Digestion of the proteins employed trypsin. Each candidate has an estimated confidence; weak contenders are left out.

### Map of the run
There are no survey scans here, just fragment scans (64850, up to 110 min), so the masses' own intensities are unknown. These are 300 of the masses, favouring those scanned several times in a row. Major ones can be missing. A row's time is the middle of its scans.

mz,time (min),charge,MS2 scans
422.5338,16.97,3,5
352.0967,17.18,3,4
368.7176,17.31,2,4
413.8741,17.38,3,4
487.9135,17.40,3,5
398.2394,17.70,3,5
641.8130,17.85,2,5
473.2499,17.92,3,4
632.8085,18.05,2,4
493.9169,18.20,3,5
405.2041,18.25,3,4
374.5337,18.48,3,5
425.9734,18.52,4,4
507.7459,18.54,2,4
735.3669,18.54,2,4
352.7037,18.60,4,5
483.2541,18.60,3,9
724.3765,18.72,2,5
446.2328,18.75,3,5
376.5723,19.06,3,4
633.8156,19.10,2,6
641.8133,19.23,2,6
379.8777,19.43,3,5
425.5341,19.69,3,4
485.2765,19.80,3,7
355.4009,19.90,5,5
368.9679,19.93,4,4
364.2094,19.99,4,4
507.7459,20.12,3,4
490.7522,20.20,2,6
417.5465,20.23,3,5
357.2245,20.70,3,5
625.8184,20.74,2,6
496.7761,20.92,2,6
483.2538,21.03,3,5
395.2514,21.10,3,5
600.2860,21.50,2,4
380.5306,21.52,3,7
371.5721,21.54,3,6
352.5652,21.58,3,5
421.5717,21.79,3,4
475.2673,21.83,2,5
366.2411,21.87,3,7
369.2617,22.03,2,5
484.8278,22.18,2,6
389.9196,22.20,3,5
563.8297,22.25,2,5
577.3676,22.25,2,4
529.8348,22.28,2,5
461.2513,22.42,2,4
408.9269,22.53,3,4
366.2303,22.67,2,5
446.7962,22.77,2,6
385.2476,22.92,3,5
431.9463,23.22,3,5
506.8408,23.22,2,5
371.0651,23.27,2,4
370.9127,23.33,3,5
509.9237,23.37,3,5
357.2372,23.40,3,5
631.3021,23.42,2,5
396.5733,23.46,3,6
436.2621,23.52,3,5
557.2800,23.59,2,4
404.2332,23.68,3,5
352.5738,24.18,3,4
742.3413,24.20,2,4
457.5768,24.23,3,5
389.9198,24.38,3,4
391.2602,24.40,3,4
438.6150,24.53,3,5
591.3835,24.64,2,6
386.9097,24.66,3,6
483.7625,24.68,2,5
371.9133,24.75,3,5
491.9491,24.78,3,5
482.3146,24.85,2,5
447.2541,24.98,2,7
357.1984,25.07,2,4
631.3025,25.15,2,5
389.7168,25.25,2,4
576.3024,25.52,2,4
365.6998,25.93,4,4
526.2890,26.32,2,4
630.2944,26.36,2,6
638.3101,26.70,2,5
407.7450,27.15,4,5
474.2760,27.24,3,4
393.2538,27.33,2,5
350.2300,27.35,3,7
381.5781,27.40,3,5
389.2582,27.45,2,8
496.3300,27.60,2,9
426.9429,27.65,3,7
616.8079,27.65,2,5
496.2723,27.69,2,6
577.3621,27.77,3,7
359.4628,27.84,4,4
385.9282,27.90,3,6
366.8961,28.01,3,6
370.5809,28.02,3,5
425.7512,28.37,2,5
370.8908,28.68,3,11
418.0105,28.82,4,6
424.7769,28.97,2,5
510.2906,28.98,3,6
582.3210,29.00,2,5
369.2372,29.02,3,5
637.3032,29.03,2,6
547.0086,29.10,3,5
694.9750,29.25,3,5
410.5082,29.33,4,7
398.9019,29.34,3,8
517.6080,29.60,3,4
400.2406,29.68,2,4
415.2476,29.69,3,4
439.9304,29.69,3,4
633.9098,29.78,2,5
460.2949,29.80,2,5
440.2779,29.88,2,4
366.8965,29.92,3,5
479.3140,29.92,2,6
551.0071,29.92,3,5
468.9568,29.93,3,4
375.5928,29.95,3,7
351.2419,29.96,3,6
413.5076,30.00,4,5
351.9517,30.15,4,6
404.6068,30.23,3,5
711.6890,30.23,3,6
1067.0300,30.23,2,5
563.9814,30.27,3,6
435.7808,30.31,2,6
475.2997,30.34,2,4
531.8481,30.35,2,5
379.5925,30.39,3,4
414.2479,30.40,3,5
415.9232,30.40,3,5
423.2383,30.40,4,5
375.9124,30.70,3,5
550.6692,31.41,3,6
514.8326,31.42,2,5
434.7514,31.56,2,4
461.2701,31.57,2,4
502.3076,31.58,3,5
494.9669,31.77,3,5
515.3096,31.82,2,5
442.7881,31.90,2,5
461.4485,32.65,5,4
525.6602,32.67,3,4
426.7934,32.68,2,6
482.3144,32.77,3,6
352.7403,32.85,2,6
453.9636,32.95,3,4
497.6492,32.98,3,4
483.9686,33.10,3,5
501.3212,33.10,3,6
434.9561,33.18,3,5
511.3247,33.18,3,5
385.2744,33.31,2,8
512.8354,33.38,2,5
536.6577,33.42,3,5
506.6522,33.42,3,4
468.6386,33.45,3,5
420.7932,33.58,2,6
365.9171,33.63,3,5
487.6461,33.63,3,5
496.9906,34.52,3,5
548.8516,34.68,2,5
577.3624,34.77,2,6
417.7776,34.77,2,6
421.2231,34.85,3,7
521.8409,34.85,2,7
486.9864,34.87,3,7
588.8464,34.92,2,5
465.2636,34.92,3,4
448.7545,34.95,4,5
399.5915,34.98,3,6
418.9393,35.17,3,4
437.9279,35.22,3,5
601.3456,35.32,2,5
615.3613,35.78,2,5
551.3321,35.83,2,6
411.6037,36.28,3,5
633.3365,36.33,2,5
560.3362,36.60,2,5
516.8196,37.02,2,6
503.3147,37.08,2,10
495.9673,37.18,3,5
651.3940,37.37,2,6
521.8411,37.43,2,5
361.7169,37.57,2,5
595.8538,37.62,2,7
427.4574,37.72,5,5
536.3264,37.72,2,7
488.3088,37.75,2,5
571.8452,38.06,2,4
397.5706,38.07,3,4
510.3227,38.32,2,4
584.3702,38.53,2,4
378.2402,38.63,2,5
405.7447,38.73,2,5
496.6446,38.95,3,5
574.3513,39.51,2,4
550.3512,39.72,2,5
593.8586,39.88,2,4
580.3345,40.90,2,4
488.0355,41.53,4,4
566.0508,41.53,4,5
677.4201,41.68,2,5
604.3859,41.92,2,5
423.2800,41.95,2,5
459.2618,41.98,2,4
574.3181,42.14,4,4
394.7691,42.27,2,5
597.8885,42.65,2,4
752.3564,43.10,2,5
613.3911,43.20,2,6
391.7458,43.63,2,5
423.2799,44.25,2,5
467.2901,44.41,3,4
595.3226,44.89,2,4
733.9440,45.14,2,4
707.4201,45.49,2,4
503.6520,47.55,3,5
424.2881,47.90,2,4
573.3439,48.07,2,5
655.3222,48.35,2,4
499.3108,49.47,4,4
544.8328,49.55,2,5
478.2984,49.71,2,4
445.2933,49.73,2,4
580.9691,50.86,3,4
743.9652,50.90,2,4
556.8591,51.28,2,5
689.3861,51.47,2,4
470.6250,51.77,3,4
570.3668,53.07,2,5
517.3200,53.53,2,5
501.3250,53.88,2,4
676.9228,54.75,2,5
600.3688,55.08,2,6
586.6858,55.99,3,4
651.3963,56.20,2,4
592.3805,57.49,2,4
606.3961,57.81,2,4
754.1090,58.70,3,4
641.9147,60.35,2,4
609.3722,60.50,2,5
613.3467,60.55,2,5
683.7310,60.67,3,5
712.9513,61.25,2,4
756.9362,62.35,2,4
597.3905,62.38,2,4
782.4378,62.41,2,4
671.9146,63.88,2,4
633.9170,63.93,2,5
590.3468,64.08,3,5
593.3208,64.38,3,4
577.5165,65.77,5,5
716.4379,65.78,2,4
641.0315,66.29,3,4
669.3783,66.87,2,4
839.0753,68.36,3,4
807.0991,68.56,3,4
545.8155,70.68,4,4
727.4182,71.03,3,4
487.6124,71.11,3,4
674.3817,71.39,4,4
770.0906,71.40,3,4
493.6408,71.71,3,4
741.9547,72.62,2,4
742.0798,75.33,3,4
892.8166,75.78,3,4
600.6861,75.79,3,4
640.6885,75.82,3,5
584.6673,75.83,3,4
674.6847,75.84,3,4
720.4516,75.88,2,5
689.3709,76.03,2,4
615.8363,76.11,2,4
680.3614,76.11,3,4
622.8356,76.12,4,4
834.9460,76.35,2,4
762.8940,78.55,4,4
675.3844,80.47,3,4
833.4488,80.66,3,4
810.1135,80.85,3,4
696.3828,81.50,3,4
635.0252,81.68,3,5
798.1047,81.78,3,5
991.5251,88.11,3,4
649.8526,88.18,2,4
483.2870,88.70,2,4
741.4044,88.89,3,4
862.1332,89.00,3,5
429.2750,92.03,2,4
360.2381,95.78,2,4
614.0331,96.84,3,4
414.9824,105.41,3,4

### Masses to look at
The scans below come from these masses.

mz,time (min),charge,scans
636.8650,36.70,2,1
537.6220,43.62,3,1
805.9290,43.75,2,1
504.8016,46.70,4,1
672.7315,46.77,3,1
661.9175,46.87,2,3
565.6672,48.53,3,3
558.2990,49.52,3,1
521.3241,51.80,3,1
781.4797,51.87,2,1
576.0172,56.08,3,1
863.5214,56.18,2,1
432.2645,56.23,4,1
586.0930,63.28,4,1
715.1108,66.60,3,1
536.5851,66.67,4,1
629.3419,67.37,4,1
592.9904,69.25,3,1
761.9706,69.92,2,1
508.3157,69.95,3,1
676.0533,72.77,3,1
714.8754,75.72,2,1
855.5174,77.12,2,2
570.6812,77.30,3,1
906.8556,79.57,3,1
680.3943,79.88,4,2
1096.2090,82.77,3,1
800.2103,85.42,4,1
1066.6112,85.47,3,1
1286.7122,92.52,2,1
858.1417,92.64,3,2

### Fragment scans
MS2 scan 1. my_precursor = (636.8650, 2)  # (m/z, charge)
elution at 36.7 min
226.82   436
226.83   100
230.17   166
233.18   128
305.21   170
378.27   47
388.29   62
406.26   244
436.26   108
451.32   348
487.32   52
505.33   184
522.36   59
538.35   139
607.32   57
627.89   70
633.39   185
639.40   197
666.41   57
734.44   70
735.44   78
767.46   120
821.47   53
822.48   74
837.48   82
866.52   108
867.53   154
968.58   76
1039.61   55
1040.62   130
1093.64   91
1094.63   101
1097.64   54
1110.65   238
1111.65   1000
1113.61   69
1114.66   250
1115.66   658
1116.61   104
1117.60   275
Fragment ions:
mz,ion
305.21,intact tag
436.26,b1
451.32,y1
505.33,y2-NH3
522.36,y2
607.32,b3
666.41,y4
837.48,y6
Leading candidate: (+304.21)-MGNGSAK(+304.21)
Assignment confidence: 90%
Likely also present: (+304.21)-TVASASK(+304.21)/2 at m/z 636.39, with y2 538.35, b5 734.44, y5 767.46, b6 821.47, y6 866.52

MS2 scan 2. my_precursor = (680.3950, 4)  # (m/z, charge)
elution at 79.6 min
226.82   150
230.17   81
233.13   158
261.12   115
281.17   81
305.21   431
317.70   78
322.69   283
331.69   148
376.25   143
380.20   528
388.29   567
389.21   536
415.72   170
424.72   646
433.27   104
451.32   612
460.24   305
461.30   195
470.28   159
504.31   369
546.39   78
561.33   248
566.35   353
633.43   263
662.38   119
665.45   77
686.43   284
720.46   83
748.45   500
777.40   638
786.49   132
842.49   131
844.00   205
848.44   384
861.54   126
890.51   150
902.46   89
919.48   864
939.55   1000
Fragment ions:
mz,ion
233.13,PY-CO internal
261.12,PY internal
305.21,intact tag
376.25,b1
433.27,b2
451.32,y1
470.28,y5²⁺
504.31,b3
546.39,LK(+304.21) internal
561.33,b4
566.35,y2
633.43,SLK(+304.21) internal
662.38,b5
686.43,y6²⁺
748.45,DSLK(+304.21) internal
777.40,b6
786.49,y8²⁺
842.49,y4
844.00,y9²⁺
848.44,b7
890.51,b13²⁺
919.48,b8
939.55,y5
Leading candidate: (+304.21)-AGAGTDAAIDSLK(+304.21)PYLDK(+304.21)
Assignment confidence: 99%

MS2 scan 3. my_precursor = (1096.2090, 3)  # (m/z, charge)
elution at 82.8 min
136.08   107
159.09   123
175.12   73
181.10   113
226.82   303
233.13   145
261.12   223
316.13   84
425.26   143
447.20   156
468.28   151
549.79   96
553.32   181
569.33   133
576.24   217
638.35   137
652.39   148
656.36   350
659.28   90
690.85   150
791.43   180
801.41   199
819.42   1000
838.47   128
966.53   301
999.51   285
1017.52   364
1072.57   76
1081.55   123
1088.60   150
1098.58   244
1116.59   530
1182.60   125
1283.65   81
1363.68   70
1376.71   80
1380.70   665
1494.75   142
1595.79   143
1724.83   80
Fragment ions:
mz,ion
136.08,imm(Y)
159.09,imm(W)
175.12,y1
233.13,YP-CO internal
261.12,YP internal
316.13,WE internal
425.26,y3
447.20,PYW internal
468.28,b1
553.32,y4
569.33,b2
576.24,PYWE internal
638.35,b3-H2O
652.39,y5
656.36,b3
690.85,y11²⁺
791.43,a4
801.41,b4-H2O
819.42,b4
838.47,y6
966.53,y7
999.51,b6-H2O
1017.52,b6
1081.55,y8
1088.60,a7
1098.58,b7-H2O
1116.59,b7
1182.60,y9
1283.65,y10
1363.68,y11-NH3
1376.71,b9
1380.70,y11
1494.75,y12
1595.79,y13
1724.83,y14
Leading candidate: (+304.21)-YTSYPTVPYWETNPTTDQWVQHLR
Assignment confidence: 99%

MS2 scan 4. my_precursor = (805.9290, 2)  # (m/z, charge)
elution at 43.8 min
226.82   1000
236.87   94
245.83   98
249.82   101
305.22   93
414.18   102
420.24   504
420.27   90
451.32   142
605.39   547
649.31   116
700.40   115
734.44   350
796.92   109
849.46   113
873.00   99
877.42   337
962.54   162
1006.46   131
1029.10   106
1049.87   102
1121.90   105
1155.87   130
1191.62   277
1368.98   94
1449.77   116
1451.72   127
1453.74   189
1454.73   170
Fragment ions:
mz,ion
305.22,intact tag
420.24,b1
451.32,y1
605.39,y3
649.31,b4
734.44,y4
796.92,precursor-H2O²⁺
849.46,y5
877.42,b6
962.54,y6
1006.46,b7
1191.62,y9
Leading candidate: (+304.21)-N(+0.98)GGDIDEPGK(+304.21)
Assignment confidence: 99%

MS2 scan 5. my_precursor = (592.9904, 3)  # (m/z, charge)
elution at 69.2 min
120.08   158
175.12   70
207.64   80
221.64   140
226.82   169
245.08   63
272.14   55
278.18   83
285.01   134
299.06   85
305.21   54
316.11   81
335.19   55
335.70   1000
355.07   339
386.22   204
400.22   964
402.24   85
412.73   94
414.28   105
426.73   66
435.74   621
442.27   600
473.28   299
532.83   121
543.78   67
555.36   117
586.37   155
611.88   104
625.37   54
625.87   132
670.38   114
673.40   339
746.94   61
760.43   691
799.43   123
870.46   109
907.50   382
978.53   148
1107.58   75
Fragment ions:
mz,ion
120.08,imm(F)
175.12,y1
221.64,b1²⁺
245.08,DE internal
272.14,y2-NH3
278.18,b2²⁺
305.21,intact tag
316.11,DEA internal
335.70,b3²⁺
400.22,b4²⁺
402.24,y3
414.28,a1
426.73,b5-H2O²⁺
435.74,b5²⁺
442.27,b1
473.28,y4
543.78,b7-H2O²⁺
555.36,b2
586.37,y5
670.38,b3
673.40,y6
760.43,y7
799.43,b4
870.46,b5
907.50,y8
978.53,y9
1107.58,y10
Leading candidate: (+304.21)-HLDEAFSSLALNR
Assignment confidence: 99%

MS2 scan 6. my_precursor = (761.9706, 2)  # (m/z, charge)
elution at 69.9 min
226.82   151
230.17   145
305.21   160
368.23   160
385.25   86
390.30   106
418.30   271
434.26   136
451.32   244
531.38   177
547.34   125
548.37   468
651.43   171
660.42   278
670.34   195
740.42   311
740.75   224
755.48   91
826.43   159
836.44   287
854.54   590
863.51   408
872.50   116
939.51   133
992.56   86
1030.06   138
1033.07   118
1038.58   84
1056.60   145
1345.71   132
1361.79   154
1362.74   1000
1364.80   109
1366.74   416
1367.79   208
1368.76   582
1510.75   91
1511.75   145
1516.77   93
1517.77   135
Fragment ions:
mz,ion
305.21,intact tag
390.30,a1
418.30,b1
451.32,y1
531.38,b2
651.43,y3
660.42,b3
863.51,y5
872.50,b5
992.56,y6
Leading candidate: (+304.21)-LIEPDSLK(+304.21)
Assignment confidence: 90%
Other contenders: (+304.21)-IIEPDSLK(+304.21) [5%]
Likely also present: (+304.21)-YSDVGLVTPLR/2 at m/z 762.44, with y3 385.25, b3 670.34, y7 755.48, b5 826.43, y8 854.54, b6 939.51, b7 1038.58, y10 1056.60

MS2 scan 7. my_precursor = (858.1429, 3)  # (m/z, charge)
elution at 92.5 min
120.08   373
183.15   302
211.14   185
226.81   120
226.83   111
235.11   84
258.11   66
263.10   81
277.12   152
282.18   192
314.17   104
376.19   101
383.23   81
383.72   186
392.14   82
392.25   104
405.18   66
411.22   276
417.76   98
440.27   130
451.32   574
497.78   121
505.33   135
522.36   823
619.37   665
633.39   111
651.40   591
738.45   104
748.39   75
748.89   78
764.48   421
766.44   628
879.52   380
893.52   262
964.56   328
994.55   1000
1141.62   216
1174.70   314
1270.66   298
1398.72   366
Fragment ions:
mz,ion
120.08,imm(F)
183.15,PI-CO internal
211.14,PI internal
235.11,DF-CO internal
258.11,EQ internal
263.10,DF internal
277.12,FE internal
282.18,PIA internal
314.17,IAE internal
376.19,FLD internal
392.14,DFE internal
392.25,b1
405.18,FEQ internal
411.22,PIAE internal
451.32,y1
505.33,b2
522.36,y2
619.37,b3
633.39,y3-H2O
651.40,y3
738.45,a4
764.48,y4
766.44,b4
879.52,b5
893.52,y5
964.56,y6
994.55,b6
1141.62,b7
1174.70,y8
1270.66,b8
1398.72,b9
Leading candidate: (+304.21)-SLNFLDFEQPIAELEAK(+304.21)
Assignment confidence: 99%

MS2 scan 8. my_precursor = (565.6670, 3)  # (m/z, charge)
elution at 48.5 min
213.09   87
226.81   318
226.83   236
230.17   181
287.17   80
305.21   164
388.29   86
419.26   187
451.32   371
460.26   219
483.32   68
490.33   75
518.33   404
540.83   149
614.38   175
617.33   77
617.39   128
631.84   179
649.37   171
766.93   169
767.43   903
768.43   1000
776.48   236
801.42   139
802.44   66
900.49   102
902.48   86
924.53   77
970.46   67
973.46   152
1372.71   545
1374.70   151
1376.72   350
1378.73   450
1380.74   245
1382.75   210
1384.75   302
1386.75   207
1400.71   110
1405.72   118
Fragment ions:
mz,ion
305.21,intact tag
419.26,b1
451.32,y1
460.26,b5²⁺
490.33,a2
518.33,b2
649.37,b3
776.48,y4
902.48,b5-NH3
Leading candidate: (+304.21)-NVMNRPDIK(+304.21)
Assignment confidence: 99%

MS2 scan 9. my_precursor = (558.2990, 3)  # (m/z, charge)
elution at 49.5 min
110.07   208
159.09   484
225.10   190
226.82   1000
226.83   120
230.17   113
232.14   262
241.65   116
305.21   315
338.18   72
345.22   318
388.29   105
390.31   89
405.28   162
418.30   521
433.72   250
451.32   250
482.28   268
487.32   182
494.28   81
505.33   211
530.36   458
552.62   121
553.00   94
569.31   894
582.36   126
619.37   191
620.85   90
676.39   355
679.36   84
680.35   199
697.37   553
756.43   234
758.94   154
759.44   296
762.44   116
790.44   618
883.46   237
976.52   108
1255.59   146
Fragment ions:
mz,ion
110.07,imm(H)
159.09,imm(W)
225.10,SH internal
232.14,y2
241.65,y4²⁺
305.21,intact tag
338.18,SHI internal
345.22,y3
390.31,a1
418.30,b1
433.72,y7-NH3²⁺
482.28,y4
487.32,b2-H2O
505.33,b2
552.62,precursor-NH3³⁺
569.31,y5
619.37,b3
676.39,b4
679.36,y6-H2O
680.35,y6-NH3
697.37,y6
762.44,a5
790.44,b5
883.46,y7
976.52,b6
1255.59,y11
Leading candidate: (+304.21)-ISNGNWQSHIGR
Assignment confidence: 99%

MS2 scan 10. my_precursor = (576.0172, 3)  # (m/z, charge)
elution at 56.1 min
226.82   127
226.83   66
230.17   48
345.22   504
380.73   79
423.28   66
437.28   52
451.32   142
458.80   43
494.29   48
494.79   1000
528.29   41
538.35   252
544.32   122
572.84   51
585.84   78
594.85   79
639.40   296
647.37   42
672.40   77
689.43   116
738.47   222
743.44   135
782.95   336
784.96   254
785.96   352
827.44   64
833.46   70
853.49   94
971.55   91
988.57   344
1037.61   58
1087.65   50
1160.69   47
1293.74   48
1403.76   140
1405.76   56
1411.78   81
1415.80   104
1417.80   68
Fragment ions:
mz,ion
345.22,b3²⁺
380.73,b4²⁺
437.28,b5²⁺
451.32,y1
494.79,b6²⁺
538.35,y2
544.32,b7²⁺
585.84,b8-H2O²⁺
594.85,b8²⁺
639.40,y3
672.40,b3-NH3
689.43,b3
738.47,y4
743.44,b4-NH3
853.49,y5
971.55,b6-NH3
988.57,b6
1037.61,y7
1087.65,b7
Leading candidate: (+304.21)-RIDAIDVTSK(+304.21)
Assignment confidence: 99%

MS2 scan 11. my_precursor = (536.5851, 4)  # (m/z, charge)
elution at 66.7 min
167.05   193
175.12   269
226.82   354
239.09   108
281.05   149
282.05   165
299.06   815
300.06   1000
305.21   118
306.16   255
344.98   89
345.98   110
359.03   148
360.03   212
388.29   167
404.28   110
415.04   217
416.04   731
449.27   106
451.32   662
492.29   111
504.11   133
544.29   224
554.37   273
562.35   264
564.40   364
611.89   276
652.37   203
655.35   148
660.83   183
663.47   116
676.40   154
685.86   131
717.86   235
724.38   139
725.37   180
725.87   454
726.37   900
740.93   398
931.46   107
Fragment ions:
mz,ion
305.21,intact tag
449.27,b2
451.32,y1
554.37,b5²⁺
562.35,b3
564.40,y2
611.89,b6²⁺
663.47,y3
676.40,b7²⁺
740.93,b8²⁺
Leading candidate: (+304.21)-GSLLK(+304.21)DEEVIK(+304.21)
Assignment confidence: 99%

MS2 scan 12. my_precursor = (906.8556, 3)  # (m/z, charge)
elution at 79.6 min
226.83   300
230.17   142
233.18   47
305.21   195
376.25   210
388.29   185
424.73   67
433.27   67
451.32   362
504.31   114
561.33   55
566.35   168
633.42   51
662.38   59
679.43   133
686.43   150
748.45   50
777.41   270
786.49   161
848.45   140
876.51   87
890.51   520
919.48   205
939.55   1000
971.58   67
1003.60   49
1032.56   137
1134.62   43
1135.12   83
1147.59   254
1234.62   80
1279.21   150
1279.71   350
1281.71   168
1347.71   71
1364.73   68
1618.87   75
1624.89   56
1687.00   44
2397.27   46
The same neutral mass as scan 2, in a different charge state and at about the same time. Recurring here: scan 2's b7, b8, b13²⁺, y1, y2, y5, y6²⁺ and y8²⁺.
Fragment ions:
mz,ion
305.21,intact tag
376.25,b1
433.27,b2
451.32,y1
504.31,b3
561.33,b4
566.35,y2
633.42,SLK(+304.21) internal
662.38,b5
679.43,y3
686.43,y6²⁺
748.45,DSLK(+304.21) internal
777.41,b6
786.49,y8²⁺
848.45,b7
890.51,b13²⁺
919.48,b8
939.55,y5
971.58,y12²⁺
1032.56,b9
1134.62,b17²⁺
1135.12,y16-NH3²⁺
1147.59,b10
1234.62,b11
1347.71,b12
1687.00,y9
Leading candidate: (+304.21)-AGAGTDAAIDSLK(+304.21)PYLDK(+304.21)
Assignment confidence: 99%

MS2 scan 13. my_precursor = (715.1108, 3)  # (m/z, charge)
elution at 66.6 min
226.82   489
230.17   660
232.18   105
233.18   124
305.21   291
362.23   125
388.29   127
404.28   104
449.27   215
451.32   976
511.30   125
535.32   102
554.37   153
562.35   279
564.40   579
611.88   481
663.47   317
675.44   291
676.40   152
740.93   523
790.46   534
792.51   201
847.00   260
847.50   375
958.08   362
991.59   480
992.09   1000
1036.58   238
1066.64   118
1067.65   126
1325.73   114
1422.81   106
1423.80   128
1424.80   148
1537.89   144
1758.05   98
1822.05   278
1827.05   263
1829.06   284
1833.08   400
Same neutral mass as scan 11, in a different charge state and at about the same time. The peaks in common include scan 11's b3, b5²⁺, b6²⁺, b7²⁺, b8²⁺, y1, y2 and y3.
Fragment ions:
mz,ion
305.21,intact tag
362.23,b1
449.27,b2
451.32,y1
554.37,b5²⁺
562.35,b3
564.40,y2
611.88,b6²⁺
663.47,y3
675.44,b4
676.40,b7²⁺
740.93,b8²⁺
790.46,b9²⁺
792.51,y4
847.00,b10²⁺
847.50,b10²⁺ isotope
1036.58,y6
Leading candidate: (+304.21)-GSLLK(+304.21)DEEVIK(+304.21)
Assignment confidence: 99%

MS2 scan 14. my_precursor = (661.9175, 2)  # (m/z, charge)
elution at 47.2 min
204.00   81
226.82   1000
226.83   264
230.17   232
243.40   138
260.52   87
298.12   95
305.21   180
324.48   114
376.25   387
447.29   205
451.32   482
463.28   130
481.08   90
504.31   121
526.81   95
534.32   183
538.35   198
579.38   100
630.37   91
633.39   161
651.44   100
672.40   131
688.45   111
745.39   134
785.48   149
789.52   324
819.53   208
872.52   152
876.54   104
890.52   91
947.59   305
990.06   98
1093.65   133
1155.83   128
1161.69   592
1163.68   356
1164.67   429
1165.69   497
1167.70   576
Fragment ions:
mz,ion
305.21,intact tag
376.25,b1
447.29,b2
451.32,y1
504.31,b3
538.35,y2
651.44,y3
672.40,b5
785.48,b6
819.53,y5
872.52,b7
876.54,y6
947.59,y7
Leading candidate: (+304.21)-AAGPAISK(+304.21)
Assignment confidence: 99%

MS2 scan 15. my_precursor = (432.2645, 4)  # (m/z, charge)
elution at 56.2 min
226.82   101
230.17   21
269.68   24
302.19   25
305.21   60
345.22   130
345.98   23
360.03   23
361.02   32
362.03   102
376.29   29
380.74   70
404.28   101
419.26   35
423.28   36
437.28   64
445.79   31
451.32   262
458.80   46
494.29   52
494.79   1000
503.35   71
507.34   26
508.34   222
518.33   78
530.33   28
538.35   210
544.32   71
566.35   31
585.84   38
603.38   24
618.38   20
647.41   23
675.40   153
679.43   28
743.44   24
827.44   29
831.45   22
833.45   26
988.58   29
The same neutral mass as scan 10, at another charge and at about the same time. Recurring here: scan 10's b3²⁺, b4²⁺, b5²⁺, b6, b6²⁺, b7²⁺, y1 and y2.
Fragment ions:
mz,ion
269.68,y2²⁺
305.21,intact tag
345.22,b3²⁺
380.74,b4²⁺
437.28,b5²⁺
451.32,y1
494.79,b6²⁺
538.35,y2
544.32,b7²⁺
585.84,b8-H2O²⁺
743.44,b4-NH3
988.58,b6
Leading candidate: (+304.21)-RIDAIDVTSK(+304.21)
Assignment confidence: 99%

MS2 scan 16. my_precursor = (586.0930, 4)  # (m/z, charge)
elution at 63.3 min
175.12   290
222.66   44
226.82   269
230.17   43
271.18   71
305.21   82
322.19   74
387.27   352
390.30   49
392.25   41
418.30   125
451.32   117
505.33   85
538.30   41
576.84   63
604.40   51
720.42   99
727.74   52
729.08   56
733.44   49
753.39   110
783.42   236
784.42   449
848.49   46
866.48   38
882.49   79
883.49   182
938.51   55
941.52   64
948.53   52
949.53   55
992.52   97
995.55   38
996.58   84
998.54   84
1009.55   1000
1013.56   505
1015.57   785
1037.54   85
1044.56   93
Fragment ions:
mz,ion
175.12,y1
222.66,y3²⁺
305.21,intact tag
392.25,b1
505.33,b2
604.40,b3
733.44,b4
949.53,b12²⁺
Leading candidate: (+304.21)-SIVEANFK(+304.21)VEGDLRR
Assignment confidence: 80%

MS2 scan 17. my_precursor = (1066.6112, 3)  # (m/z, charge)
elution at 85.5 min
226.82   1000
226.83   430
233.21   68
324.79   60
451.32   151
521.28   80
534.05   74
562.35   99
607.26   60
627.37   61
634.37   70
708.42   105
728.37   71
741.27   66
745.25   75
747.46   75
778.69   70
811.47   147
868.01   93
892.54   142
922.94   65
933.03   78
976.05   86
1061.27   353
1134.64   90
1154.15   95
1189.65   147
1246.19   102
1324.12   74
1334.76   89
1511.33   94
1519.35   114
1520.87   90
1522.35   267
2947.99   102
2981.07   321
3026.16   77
Fragment ions:
mz,ion
451.32,y1
521.28,b2
562.35,y2-NH3
634.37,b3
708.42,y3
747.46,b4
811.47,b9²⁺
868.01,b10²⁺
892.54,y5
976.05,b12²⁺
1134.64,y7
1334.76,y9
Leading candidate: (+304.21)-SELLEANQK(+304.21)LESLNQALEQK(+304.21)
Assignment confidence: 99%

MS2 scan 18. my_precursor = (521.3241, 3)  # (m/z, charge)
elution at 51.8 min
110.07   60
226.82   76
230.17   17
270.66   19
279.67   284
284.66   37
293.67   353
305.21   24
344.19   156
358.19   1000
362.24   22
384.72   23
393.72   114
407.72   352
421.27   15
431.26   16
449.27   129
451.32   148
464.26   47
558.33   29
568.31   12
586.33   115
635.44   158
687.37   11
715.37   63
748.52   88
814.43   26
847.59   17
Fragment ions:
mz,ion
110.07,imm(H)
284.66,b3-H2O²⁺
293.67,b3²⁺
305.21,intact tag
358.19,b4²⁺
362.24,b1
407.72,b5²⁺
421.27,a2
431.26,b2-H2O
449.27,b2
451.32,y1
464.26,b6²⁺
558.33,a3
568.31,b3-H2O
586.33,b3
635.44,y3
687.37,a4
715.37,b4
748.52,y4
814.43,b5
847.59,y5
Leading candidate: (+304.21)-GSHEVLLAK(+304.21)
Assignment confidence: 99%

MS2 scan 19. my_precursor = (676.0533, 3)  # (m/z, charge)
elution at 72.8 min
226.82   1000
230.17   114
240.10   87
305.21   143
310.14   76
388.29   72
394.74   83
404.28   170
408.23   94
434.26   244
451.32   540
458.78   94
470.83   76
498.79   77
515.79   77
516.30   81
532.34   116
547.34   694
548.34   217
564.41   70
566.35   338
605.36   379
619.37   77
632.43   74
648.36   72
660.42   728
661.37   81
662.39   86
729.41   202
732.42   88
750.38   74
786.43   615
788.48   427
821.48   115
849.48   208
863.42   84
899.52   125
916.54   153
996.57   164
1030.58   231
Fragment ions:
mz,ion
305.21,intact tag
434.26,b1
451.32,y1
498.79,y6²⁺
547.34,b2
548.34,y2-H2O
566.35,y2
632.43,a3
660.42,b3
729.41,y3
786.43,y4
788.48,b4
899.52,y5
916.54,b5
996.57,y6
1030.58,b6
Leading candidate: (+304.21)-ELLQQNPLGYDK(+304.21)
Assignment confidence: 80%
Other contenders: (+304.21)-ELLQQNPIGYDK(+304.21) [15%]

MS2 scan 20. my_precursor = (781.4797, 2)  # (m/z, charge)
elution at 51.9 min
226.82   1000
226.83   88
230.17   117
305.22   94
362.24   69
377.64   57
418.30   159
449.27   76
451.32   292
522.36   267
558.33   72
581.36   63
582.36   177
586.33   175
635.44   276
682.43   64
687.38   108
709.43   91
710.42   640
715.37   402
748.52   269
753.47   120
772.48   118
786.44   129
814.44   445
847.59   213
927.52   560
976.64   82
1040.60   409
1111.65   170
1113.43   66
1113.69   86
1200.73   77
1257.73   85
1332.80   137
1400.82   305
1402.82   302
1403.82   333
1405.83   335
Same neutral mass as scan 18, in a different charge state and at about the same time. Recurring here: that scan's b2, b3, b4, b5, y1, y3, y4 and y5.
Fragment ions:
mz,ion
305.22,intact tag
362.24,b1
449.27,b2
451.32,y1
522.36,y2
558.33,a3
586.33,b3
635.44,y3
687.38,a4
715.37,b4
748.52,y4
772.48,precursor-H2O²⁺
786.44,a5
814.44,b5
847.59,y5
927.52,b6
976.64,y6
1040.60,b7
1111.65,b8
1113.69,y7
1200.73,y8
Leading candidate: (+304.21)-GSHEVLLAK(+304.21)
Assignment confidence: 99%

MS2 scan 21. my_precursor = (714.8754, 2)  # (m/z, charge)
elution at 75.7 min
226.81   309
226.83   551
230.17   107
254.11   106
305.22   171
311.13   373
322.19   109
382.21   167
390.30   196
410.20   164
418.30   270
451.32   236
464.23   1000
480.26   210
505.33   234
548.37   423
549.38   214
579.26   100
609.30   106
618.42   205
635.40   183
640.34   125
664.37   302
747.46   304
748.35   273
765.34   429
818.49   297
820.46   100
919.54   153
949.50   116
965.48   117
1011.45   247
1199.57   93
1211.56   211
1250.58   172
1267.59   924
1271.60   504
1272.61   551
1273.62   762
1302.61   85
Fragment ions:
mz,ion
305.22,intact tag
390.30,a1
418.30,b1
480.26,y4
505.33,b2
609.30,y5
820.46,b4
949.50,b5
1011.45,y8
Leading candidate: (+304.21)-ISWEEAFSR
Assignment confidence: 90%

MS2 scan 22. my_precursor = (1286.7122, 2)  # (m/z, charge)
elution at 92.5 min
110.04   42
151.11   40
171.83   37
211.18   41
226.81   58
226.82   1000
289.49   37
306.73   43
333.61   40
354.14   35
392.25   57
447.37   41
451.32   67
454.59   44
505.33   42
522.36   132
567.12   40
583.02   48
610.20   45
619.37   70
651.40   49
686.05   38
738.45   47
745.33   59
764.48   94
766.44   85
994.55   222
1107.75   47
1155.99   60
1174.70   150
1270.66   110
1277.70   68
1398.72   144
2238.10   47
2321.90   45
The same neutral mass as scan 7, at another charge and at about the same time. The peaks in common include scan 7's b6, b8, b9, y1, y2, y3, y4 and y8.
Fragment ions:
mz,ion
392.25,b1
451.32,y1
505.33,b2
522.36,y2
619.37,b3
651.40,y3
738.45,a4
764.48,y4
766.44,b4
994.55,b6
1174.70,y8
1270.66,b8
1277.70,precursor-H2O²⁺
1398.72,b9
Leading candidate: (+304.21)-SLNFLDFEQPIAELEAK(+304.21)
Assignment confidence: 99%

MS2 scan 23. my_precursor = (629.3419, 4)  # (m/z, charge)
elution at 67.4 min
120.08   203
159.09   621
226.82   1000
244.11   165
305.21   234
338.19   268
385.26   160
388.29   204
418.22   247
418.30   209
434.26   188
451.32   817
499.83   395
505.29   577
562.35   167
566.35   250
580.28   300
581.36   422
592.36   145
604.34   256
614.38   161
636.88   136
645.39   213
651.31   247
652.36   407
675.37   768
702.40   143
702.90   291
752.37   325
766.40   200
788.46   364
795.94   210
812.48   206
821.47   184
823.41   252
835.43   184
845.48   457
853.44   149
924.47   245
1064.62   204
Fragment ions:
mz,ion
120.08,imm(F)
159.09,imm(W)
305.21,intact tag
434.26,b1
451.32,y1
499.83,y3²⁺
505.29,b2
566.35,y2
581.36,y4²⁺
636.88,y5-NH3²⁺
645.39,y5²⁺
652.36,b3
702.90,y6²⁺
766.40,b4
795.94,y7²⁺
835.43,b5-H2O
853.44,b5
924.47,b6
Leading candidate: (+304.21)-EAFNSAWDQYK(+304.21)DK(+304.21)
Assignment confidence: 99%
Likely also present: (+304.21)-LSSTQPNLQNIPIR/3 at m/z 629.03, with y3 385.26, b3 592.36, b5 821.47, y9 1064.62

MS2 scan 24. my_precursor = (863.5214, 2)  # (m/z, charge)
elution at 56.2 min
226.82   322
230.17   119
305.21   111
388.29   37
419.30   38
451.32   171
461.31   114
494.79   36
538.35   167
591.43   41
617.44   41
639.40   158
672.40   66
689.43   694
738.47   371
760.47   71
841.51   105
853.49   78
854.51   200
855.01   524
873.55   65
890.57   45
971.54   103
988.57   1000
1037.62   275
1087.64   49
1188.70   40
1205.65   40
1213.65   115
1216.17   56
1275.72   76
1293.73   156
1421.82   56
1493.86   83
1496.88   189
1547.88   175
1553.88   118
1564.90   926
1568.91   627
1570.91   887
Same neutral mass as scan 15, at another charge and at about the same time. Recurring here: scan 15's b6, b6²⁺, y1 and y2.
Fragment ions:
mz,ion
305.21,intact tag
451.32,y1
461.31,b1
494.79,b6²⁺
538.35,y2
639.40,y3
672.40,b3-NH3
689.43,b3
738.47,y4
760.47,b4
853.49,y5
854.51,precursor-H2O²⁺
855.01,precursor-NH3²⁺
873.55,b5
971.54,b6-NH3
988.57,b6
1037.62,y7
1087.64,b7
1188.70,b8
1275.72,b9
Leading candidate: (+304.21)-RIDAIDVTSK(+304.21)
Assignment confidence: 99%

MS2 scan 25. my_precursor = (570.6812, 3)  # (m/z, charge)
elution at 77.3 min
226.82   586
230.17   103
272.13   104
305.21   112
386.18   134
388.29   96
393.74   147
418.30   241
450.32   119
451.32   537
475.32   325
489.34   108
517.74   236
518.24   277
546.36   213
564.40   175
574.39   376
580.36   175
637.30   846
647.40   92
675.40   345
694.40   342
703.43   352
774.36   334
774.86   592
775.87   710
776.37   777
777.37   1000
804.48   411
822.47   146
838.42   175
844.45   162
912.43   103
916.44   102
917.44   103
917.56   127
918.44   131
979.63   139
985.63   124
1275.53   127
Fragment ions:
mz,ion
305.21,intact tag
451.32,y1
475.32,b2
574.39,b3
580.36,y2
694.40,y3
703.43,b4
804.48,b5
917.56,b6
Leading candidate: (+304.21)-GIVETLVNEK(+304.21)
Assignment confidence: 98%

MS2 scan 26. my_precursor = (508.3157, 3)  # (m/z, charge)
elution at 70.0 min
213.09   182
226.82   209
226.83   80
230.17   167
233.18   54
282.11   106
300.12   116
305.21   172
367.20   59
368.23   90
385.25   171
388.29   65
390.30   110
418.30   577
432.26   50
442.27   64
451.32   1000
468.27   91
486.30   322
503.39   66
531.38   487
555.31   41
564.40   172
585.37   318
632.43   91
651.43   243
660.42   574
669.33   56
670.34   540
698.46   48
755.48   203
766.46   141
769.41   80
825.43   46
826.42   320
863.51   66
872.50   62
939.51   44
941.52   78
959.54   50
The same neutral mass as scan 6, at another charge and at about the same time. The peaks in common include scan 6's b1, b2, b3, b5, y1, y3 and y5.
Fragment ions:
mz,ion
213.09,PD internal
282.11,PDS-H2O internal
300.12,PDS internal
305.21,intact tag
390.30,a1
418.30,b1
432.26,y5²⁺
451.32,y1
503.39,a2
531.38,b2
564.40,y2
632.43,a3
651.43,y3
660.42,b3
766.46,y4
863.51,y5
872.50,b5
941.52,b6-H2O
959.54,b6
Leading candidate: (+304.21)-LIEPDSLK(+304.21)
Assignment confidence: 90%
Other contenders: (+304.21)-IIEPDSLK(+304.21) [5%]
Likely also present: (+304.21)-YSDVGLVTPLR/3 at m/z 508.63, with y3 385.25, y4 486.30, b2 555.31, y5 585.37, b3 670.34, y6 698.46, y7 755.48, b4 769.41, b5 826.42, b6 939.51

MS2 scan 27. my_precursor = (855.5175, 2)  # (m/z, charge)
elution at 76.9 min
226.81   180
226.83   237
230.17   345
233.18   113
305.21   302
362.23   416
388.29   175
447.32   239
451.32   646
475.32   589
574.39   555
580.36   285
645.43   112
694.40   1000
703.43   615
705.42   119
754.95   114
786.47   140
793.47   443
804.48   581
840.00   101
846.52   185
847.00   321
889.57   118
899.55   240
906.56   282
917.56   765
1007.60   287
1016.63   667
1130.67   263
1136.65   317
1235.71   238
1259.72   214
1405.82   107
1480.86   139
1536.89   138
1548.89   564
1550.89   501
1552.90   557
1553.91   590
The same neutral mass as scan 25, at another charge and at about the same time. The peaks in common include that scan's b2, b3, b4, b5, b6, y1, y2 and y3.
Fragment ions:
mz,ion
305.21,intact tag
362.23,b1
447.32,a2
451.32,y1
475.32,b2
574.39,b3
580.36,y2
694.40,y3
703.43,b4
786.47,b5-H2O
793.47,y4
804.48,b5
846.52,precursor-H2O²⁺
847.00,precursor-NH3²⁺
889.57,a6
899.55,b6-H2O
906.56,y5
917.56,b6
1007.60,y6
1016.63,b7
1130.67,b8
1136.65,y7
1235.71,y8
1259.72,b9
Leading candidate: (+304.21)-GIVETLVNEK(+304.21)
Assignment confidence: 99%

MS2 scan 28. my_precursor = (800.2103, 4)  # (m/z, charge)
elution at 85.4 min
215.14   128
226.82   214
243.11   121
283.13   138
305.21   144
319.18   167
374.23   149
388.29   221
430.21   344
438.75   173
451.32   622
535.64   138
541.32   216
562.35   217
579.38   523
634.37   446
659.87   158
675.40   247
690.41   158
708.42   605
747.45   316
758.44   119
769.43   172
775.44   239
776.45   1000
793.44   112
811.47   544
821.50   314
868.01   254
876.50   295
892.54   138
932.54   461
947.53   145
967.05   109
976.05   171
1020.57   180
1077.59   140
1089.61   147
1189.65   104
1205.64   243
The same neutral mass as scan 17, in a different charge state and at about the same time. Shared peaks include scan 17's b3, b4, b9²⁺, b10²⁺, b12²⁺, y1, y3 and y5.
Fragment ions:
mz,ion
243.11,NQ internal
305.21,intact tag
451.32,y1
562.35,y2-NH3
579.38,y2
634.37,b3
690.41,y3-H2O
708.42,y3
747.45,b4
811.47,b9²⁺
821.50,y4
868.01,b10²⁺
876.50,b5
892.54,y5
932.54,b11²⁺
947.53,b6
967.05,b12-H2O²⁺
976.05,b12²⁺
1089.61,b14²⁺
Leading candidate: (+304.21)-SELLEANQK(+304.21)LESLNQALEQK(+304.21)
Assignment confidence: 99%

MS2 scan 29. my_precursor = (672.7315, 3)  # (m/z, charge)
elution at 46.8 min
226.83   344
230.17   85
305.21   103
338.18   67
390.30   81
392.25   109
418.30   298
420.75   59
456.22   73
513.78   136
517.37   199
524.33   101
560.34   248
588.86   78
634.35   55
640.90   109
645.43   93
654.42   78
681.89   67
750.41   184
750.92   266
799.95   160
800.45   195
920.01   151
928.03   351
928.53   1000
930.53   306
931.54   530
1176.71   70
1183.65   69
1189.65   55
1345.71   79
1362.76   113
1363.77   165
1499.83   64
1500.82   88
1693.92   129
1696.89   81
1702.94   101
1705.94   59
Fragment ions:
mz,ion
305.21,intact tag
390.30,a1
418.30,b1
420.75,b5²⁺
513.78,b7²⁺
517.37,b2
524.33,y7²⁺
588.86,y8²⁺
634.35,b9²⁺
654.42,b3
681.89,y10²⁺
750.41,y11²⁺
750.92,y11²⁺ isotope
799.95,y12²⁺
800.45,y12²⁺ isotope
1176.71,y8
1362.76,y10
1363.77,y10 isotope
1499.83,y11
Leading candidate: (+304.21)-LVHGEEGLQAAK(+304.21)R
Assignment confidence: 99%

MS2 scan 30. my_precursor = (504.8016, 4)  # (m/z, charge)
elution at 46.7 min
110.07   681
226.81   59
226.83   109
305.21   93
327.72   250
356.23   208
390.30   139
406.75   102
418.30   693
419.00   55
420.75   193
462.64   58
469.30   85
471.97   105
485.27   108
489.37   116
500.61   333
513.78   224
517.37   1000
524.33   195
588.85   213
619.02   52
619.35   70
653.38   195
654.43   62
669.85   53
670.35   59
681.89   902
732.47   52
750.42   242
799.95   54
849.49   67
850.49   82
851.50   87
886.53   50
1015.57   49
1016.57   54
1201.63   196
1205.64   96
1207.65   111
The same neutral mass as scan 29, at another charge and at about the same time. Shared peaks include that scan's b3, b5²⁺, b7²⁺, y7²⁺, y8²⁺, y10²⁺, y11²⁺ and y12²⁺.
Fragment ions:
mz,ion
110.07,imm(H)
305.21,intact tag
327.72,b3²⁺
356.23,b4²⁺
390.30,a1
418.30,b1
420.75,b5²⁺
485.27,b6²⁺
489.37,a2
500.61,y11³⁺
513.78,b7²⁺
517.37,b2
524.33,y7²⁺
588.85,y8²⁺
653.38,y9²⁺
654.43,b3
681.89,y10²⁺
732.47,y4-NH3
750.42,y11²⁺
799.95,y12²⁺
Leading candidate: (+304.21)-LVHGEEGLQAAK(+304.21)R
Assignment confidence: 99%

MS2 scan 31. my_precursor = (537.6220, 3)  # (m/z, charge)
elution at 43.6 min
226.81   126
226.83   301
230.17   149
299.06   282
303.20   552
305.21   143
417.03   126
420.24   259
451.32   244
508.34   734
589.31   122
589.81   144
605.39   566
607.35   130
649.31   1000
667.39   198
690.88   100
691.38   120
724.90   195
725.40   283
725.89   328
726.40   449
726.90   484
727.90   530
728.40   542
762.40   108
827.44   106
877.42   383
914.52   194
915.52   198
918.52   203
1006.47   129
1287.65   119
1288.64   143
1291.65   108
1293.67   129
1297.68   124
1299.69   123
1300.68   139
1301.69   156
Same neutral mass as scan 4, in a different charge state and at about the same time. Recurring here: that scan's b1, b4, b6, b7, y1 and y3.
Fragment ions:
mz,ion
303.20,y3²⁺
305.21,intact tag
420.24,b1
451.32,y1
508.34,y2
605.39,y3
649.31,b4
762.40,b5
877.42,b6
1006.47,b7
Leading candidate: (+304.21)-N(+0.98)GGDIDEPGK(+304.21)
Assignment confidence: 99%

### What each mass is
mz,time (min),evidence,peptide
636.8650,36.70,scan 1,(+304.21)-MGNGSAK(+304.21)
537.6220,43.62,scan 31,(+304.21)-N(+0.98)GGDIDEPGK(+304.21)
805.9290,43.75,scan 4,(+304.21)-N(+0.98)GGDIDEPGK(+304.21)
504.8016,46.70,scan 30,(+304.21)-LVHGEEGLQAAK(+304.21)R
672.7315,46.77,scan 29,(+304.21)-LVHGEEGLQAAK(+304.21)R
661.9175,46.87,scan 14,(+304.21)-AAGPAISK(+304.21)
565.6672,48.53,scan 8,(+304.21)-NVMNRPDIK(+304.21)
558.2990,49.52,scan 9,(+304.21)-ISNGNWQSHIGR
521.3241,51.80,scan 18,(+304.21)-GSHEVLLAK(+304.21)
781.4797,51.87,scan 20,(+304.21)-GSHEVLLAK(+304.21)
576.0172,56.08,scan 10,(+304.21)-RIDAIDVTSK(+304.21)
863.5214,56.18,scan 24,(+304.21)-RIDAIDVTSK(+304.21)
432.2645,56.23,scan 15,(+304.21)-RIDAIDVTSK(+304.21)
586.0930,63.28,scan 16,(+304.21)-SIVEANFK(+304.21)VEGDLRR (uncertain)
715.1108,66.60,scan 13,(+304.21)-GSLLK(+304.21)DEEVIK(+304.21)
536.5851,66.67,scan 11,(+304.21)-GSLLK(+304.21)DEEVIK(+304.21)
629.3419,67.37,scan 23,(+304.21)-EAFNSAWDQYK(+304.21)DK(+304.21)
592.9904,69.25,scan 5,(+304.21)-HLDEAFSSLALNR
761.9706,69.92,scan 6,(+304.21)-LIEPDSLK(+304.21)
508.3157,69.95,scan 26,(+304.21)-LIEPDSLK(+304.21)
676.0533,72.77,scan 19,(+304.21)-ELLQQNPLGYDK(+304.21) (I or L uncertain)
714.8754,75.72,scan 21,(+304.21)-ISWEEAFSR
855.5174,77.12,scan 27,(+304.21)-GIVETLVNEK(+304.21)
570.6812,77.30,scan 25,(+304.21)-GIVETLVNEK(+304.21)
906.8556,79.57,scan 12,(+304.21)-AGAGTDAAIDSLK(+304.21)PYLDK(+304.21)
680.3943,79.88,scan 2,(+304.21)-AGAGTDAAIDSLK(+304.21)PYLDK(+304.21)
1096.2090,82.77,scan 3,(+304.21)-YTSYPTVPYWETNPTTDQWVQHLR
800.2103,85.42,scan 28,(+304.21)-SELLEANQK(+304.21)LESLNQALEQK(+304.21)
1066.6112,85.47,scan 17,(+304.21)-SELLEANQK(+304.21)LESLNQALEQK(+304.21)
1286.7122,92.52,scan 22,(+304.21)-SLNFLDFEQPIAELEAK(+304.21)
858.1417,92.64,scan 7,(+304.21)-SLNFLDFEQPIAELEAK(+304.21)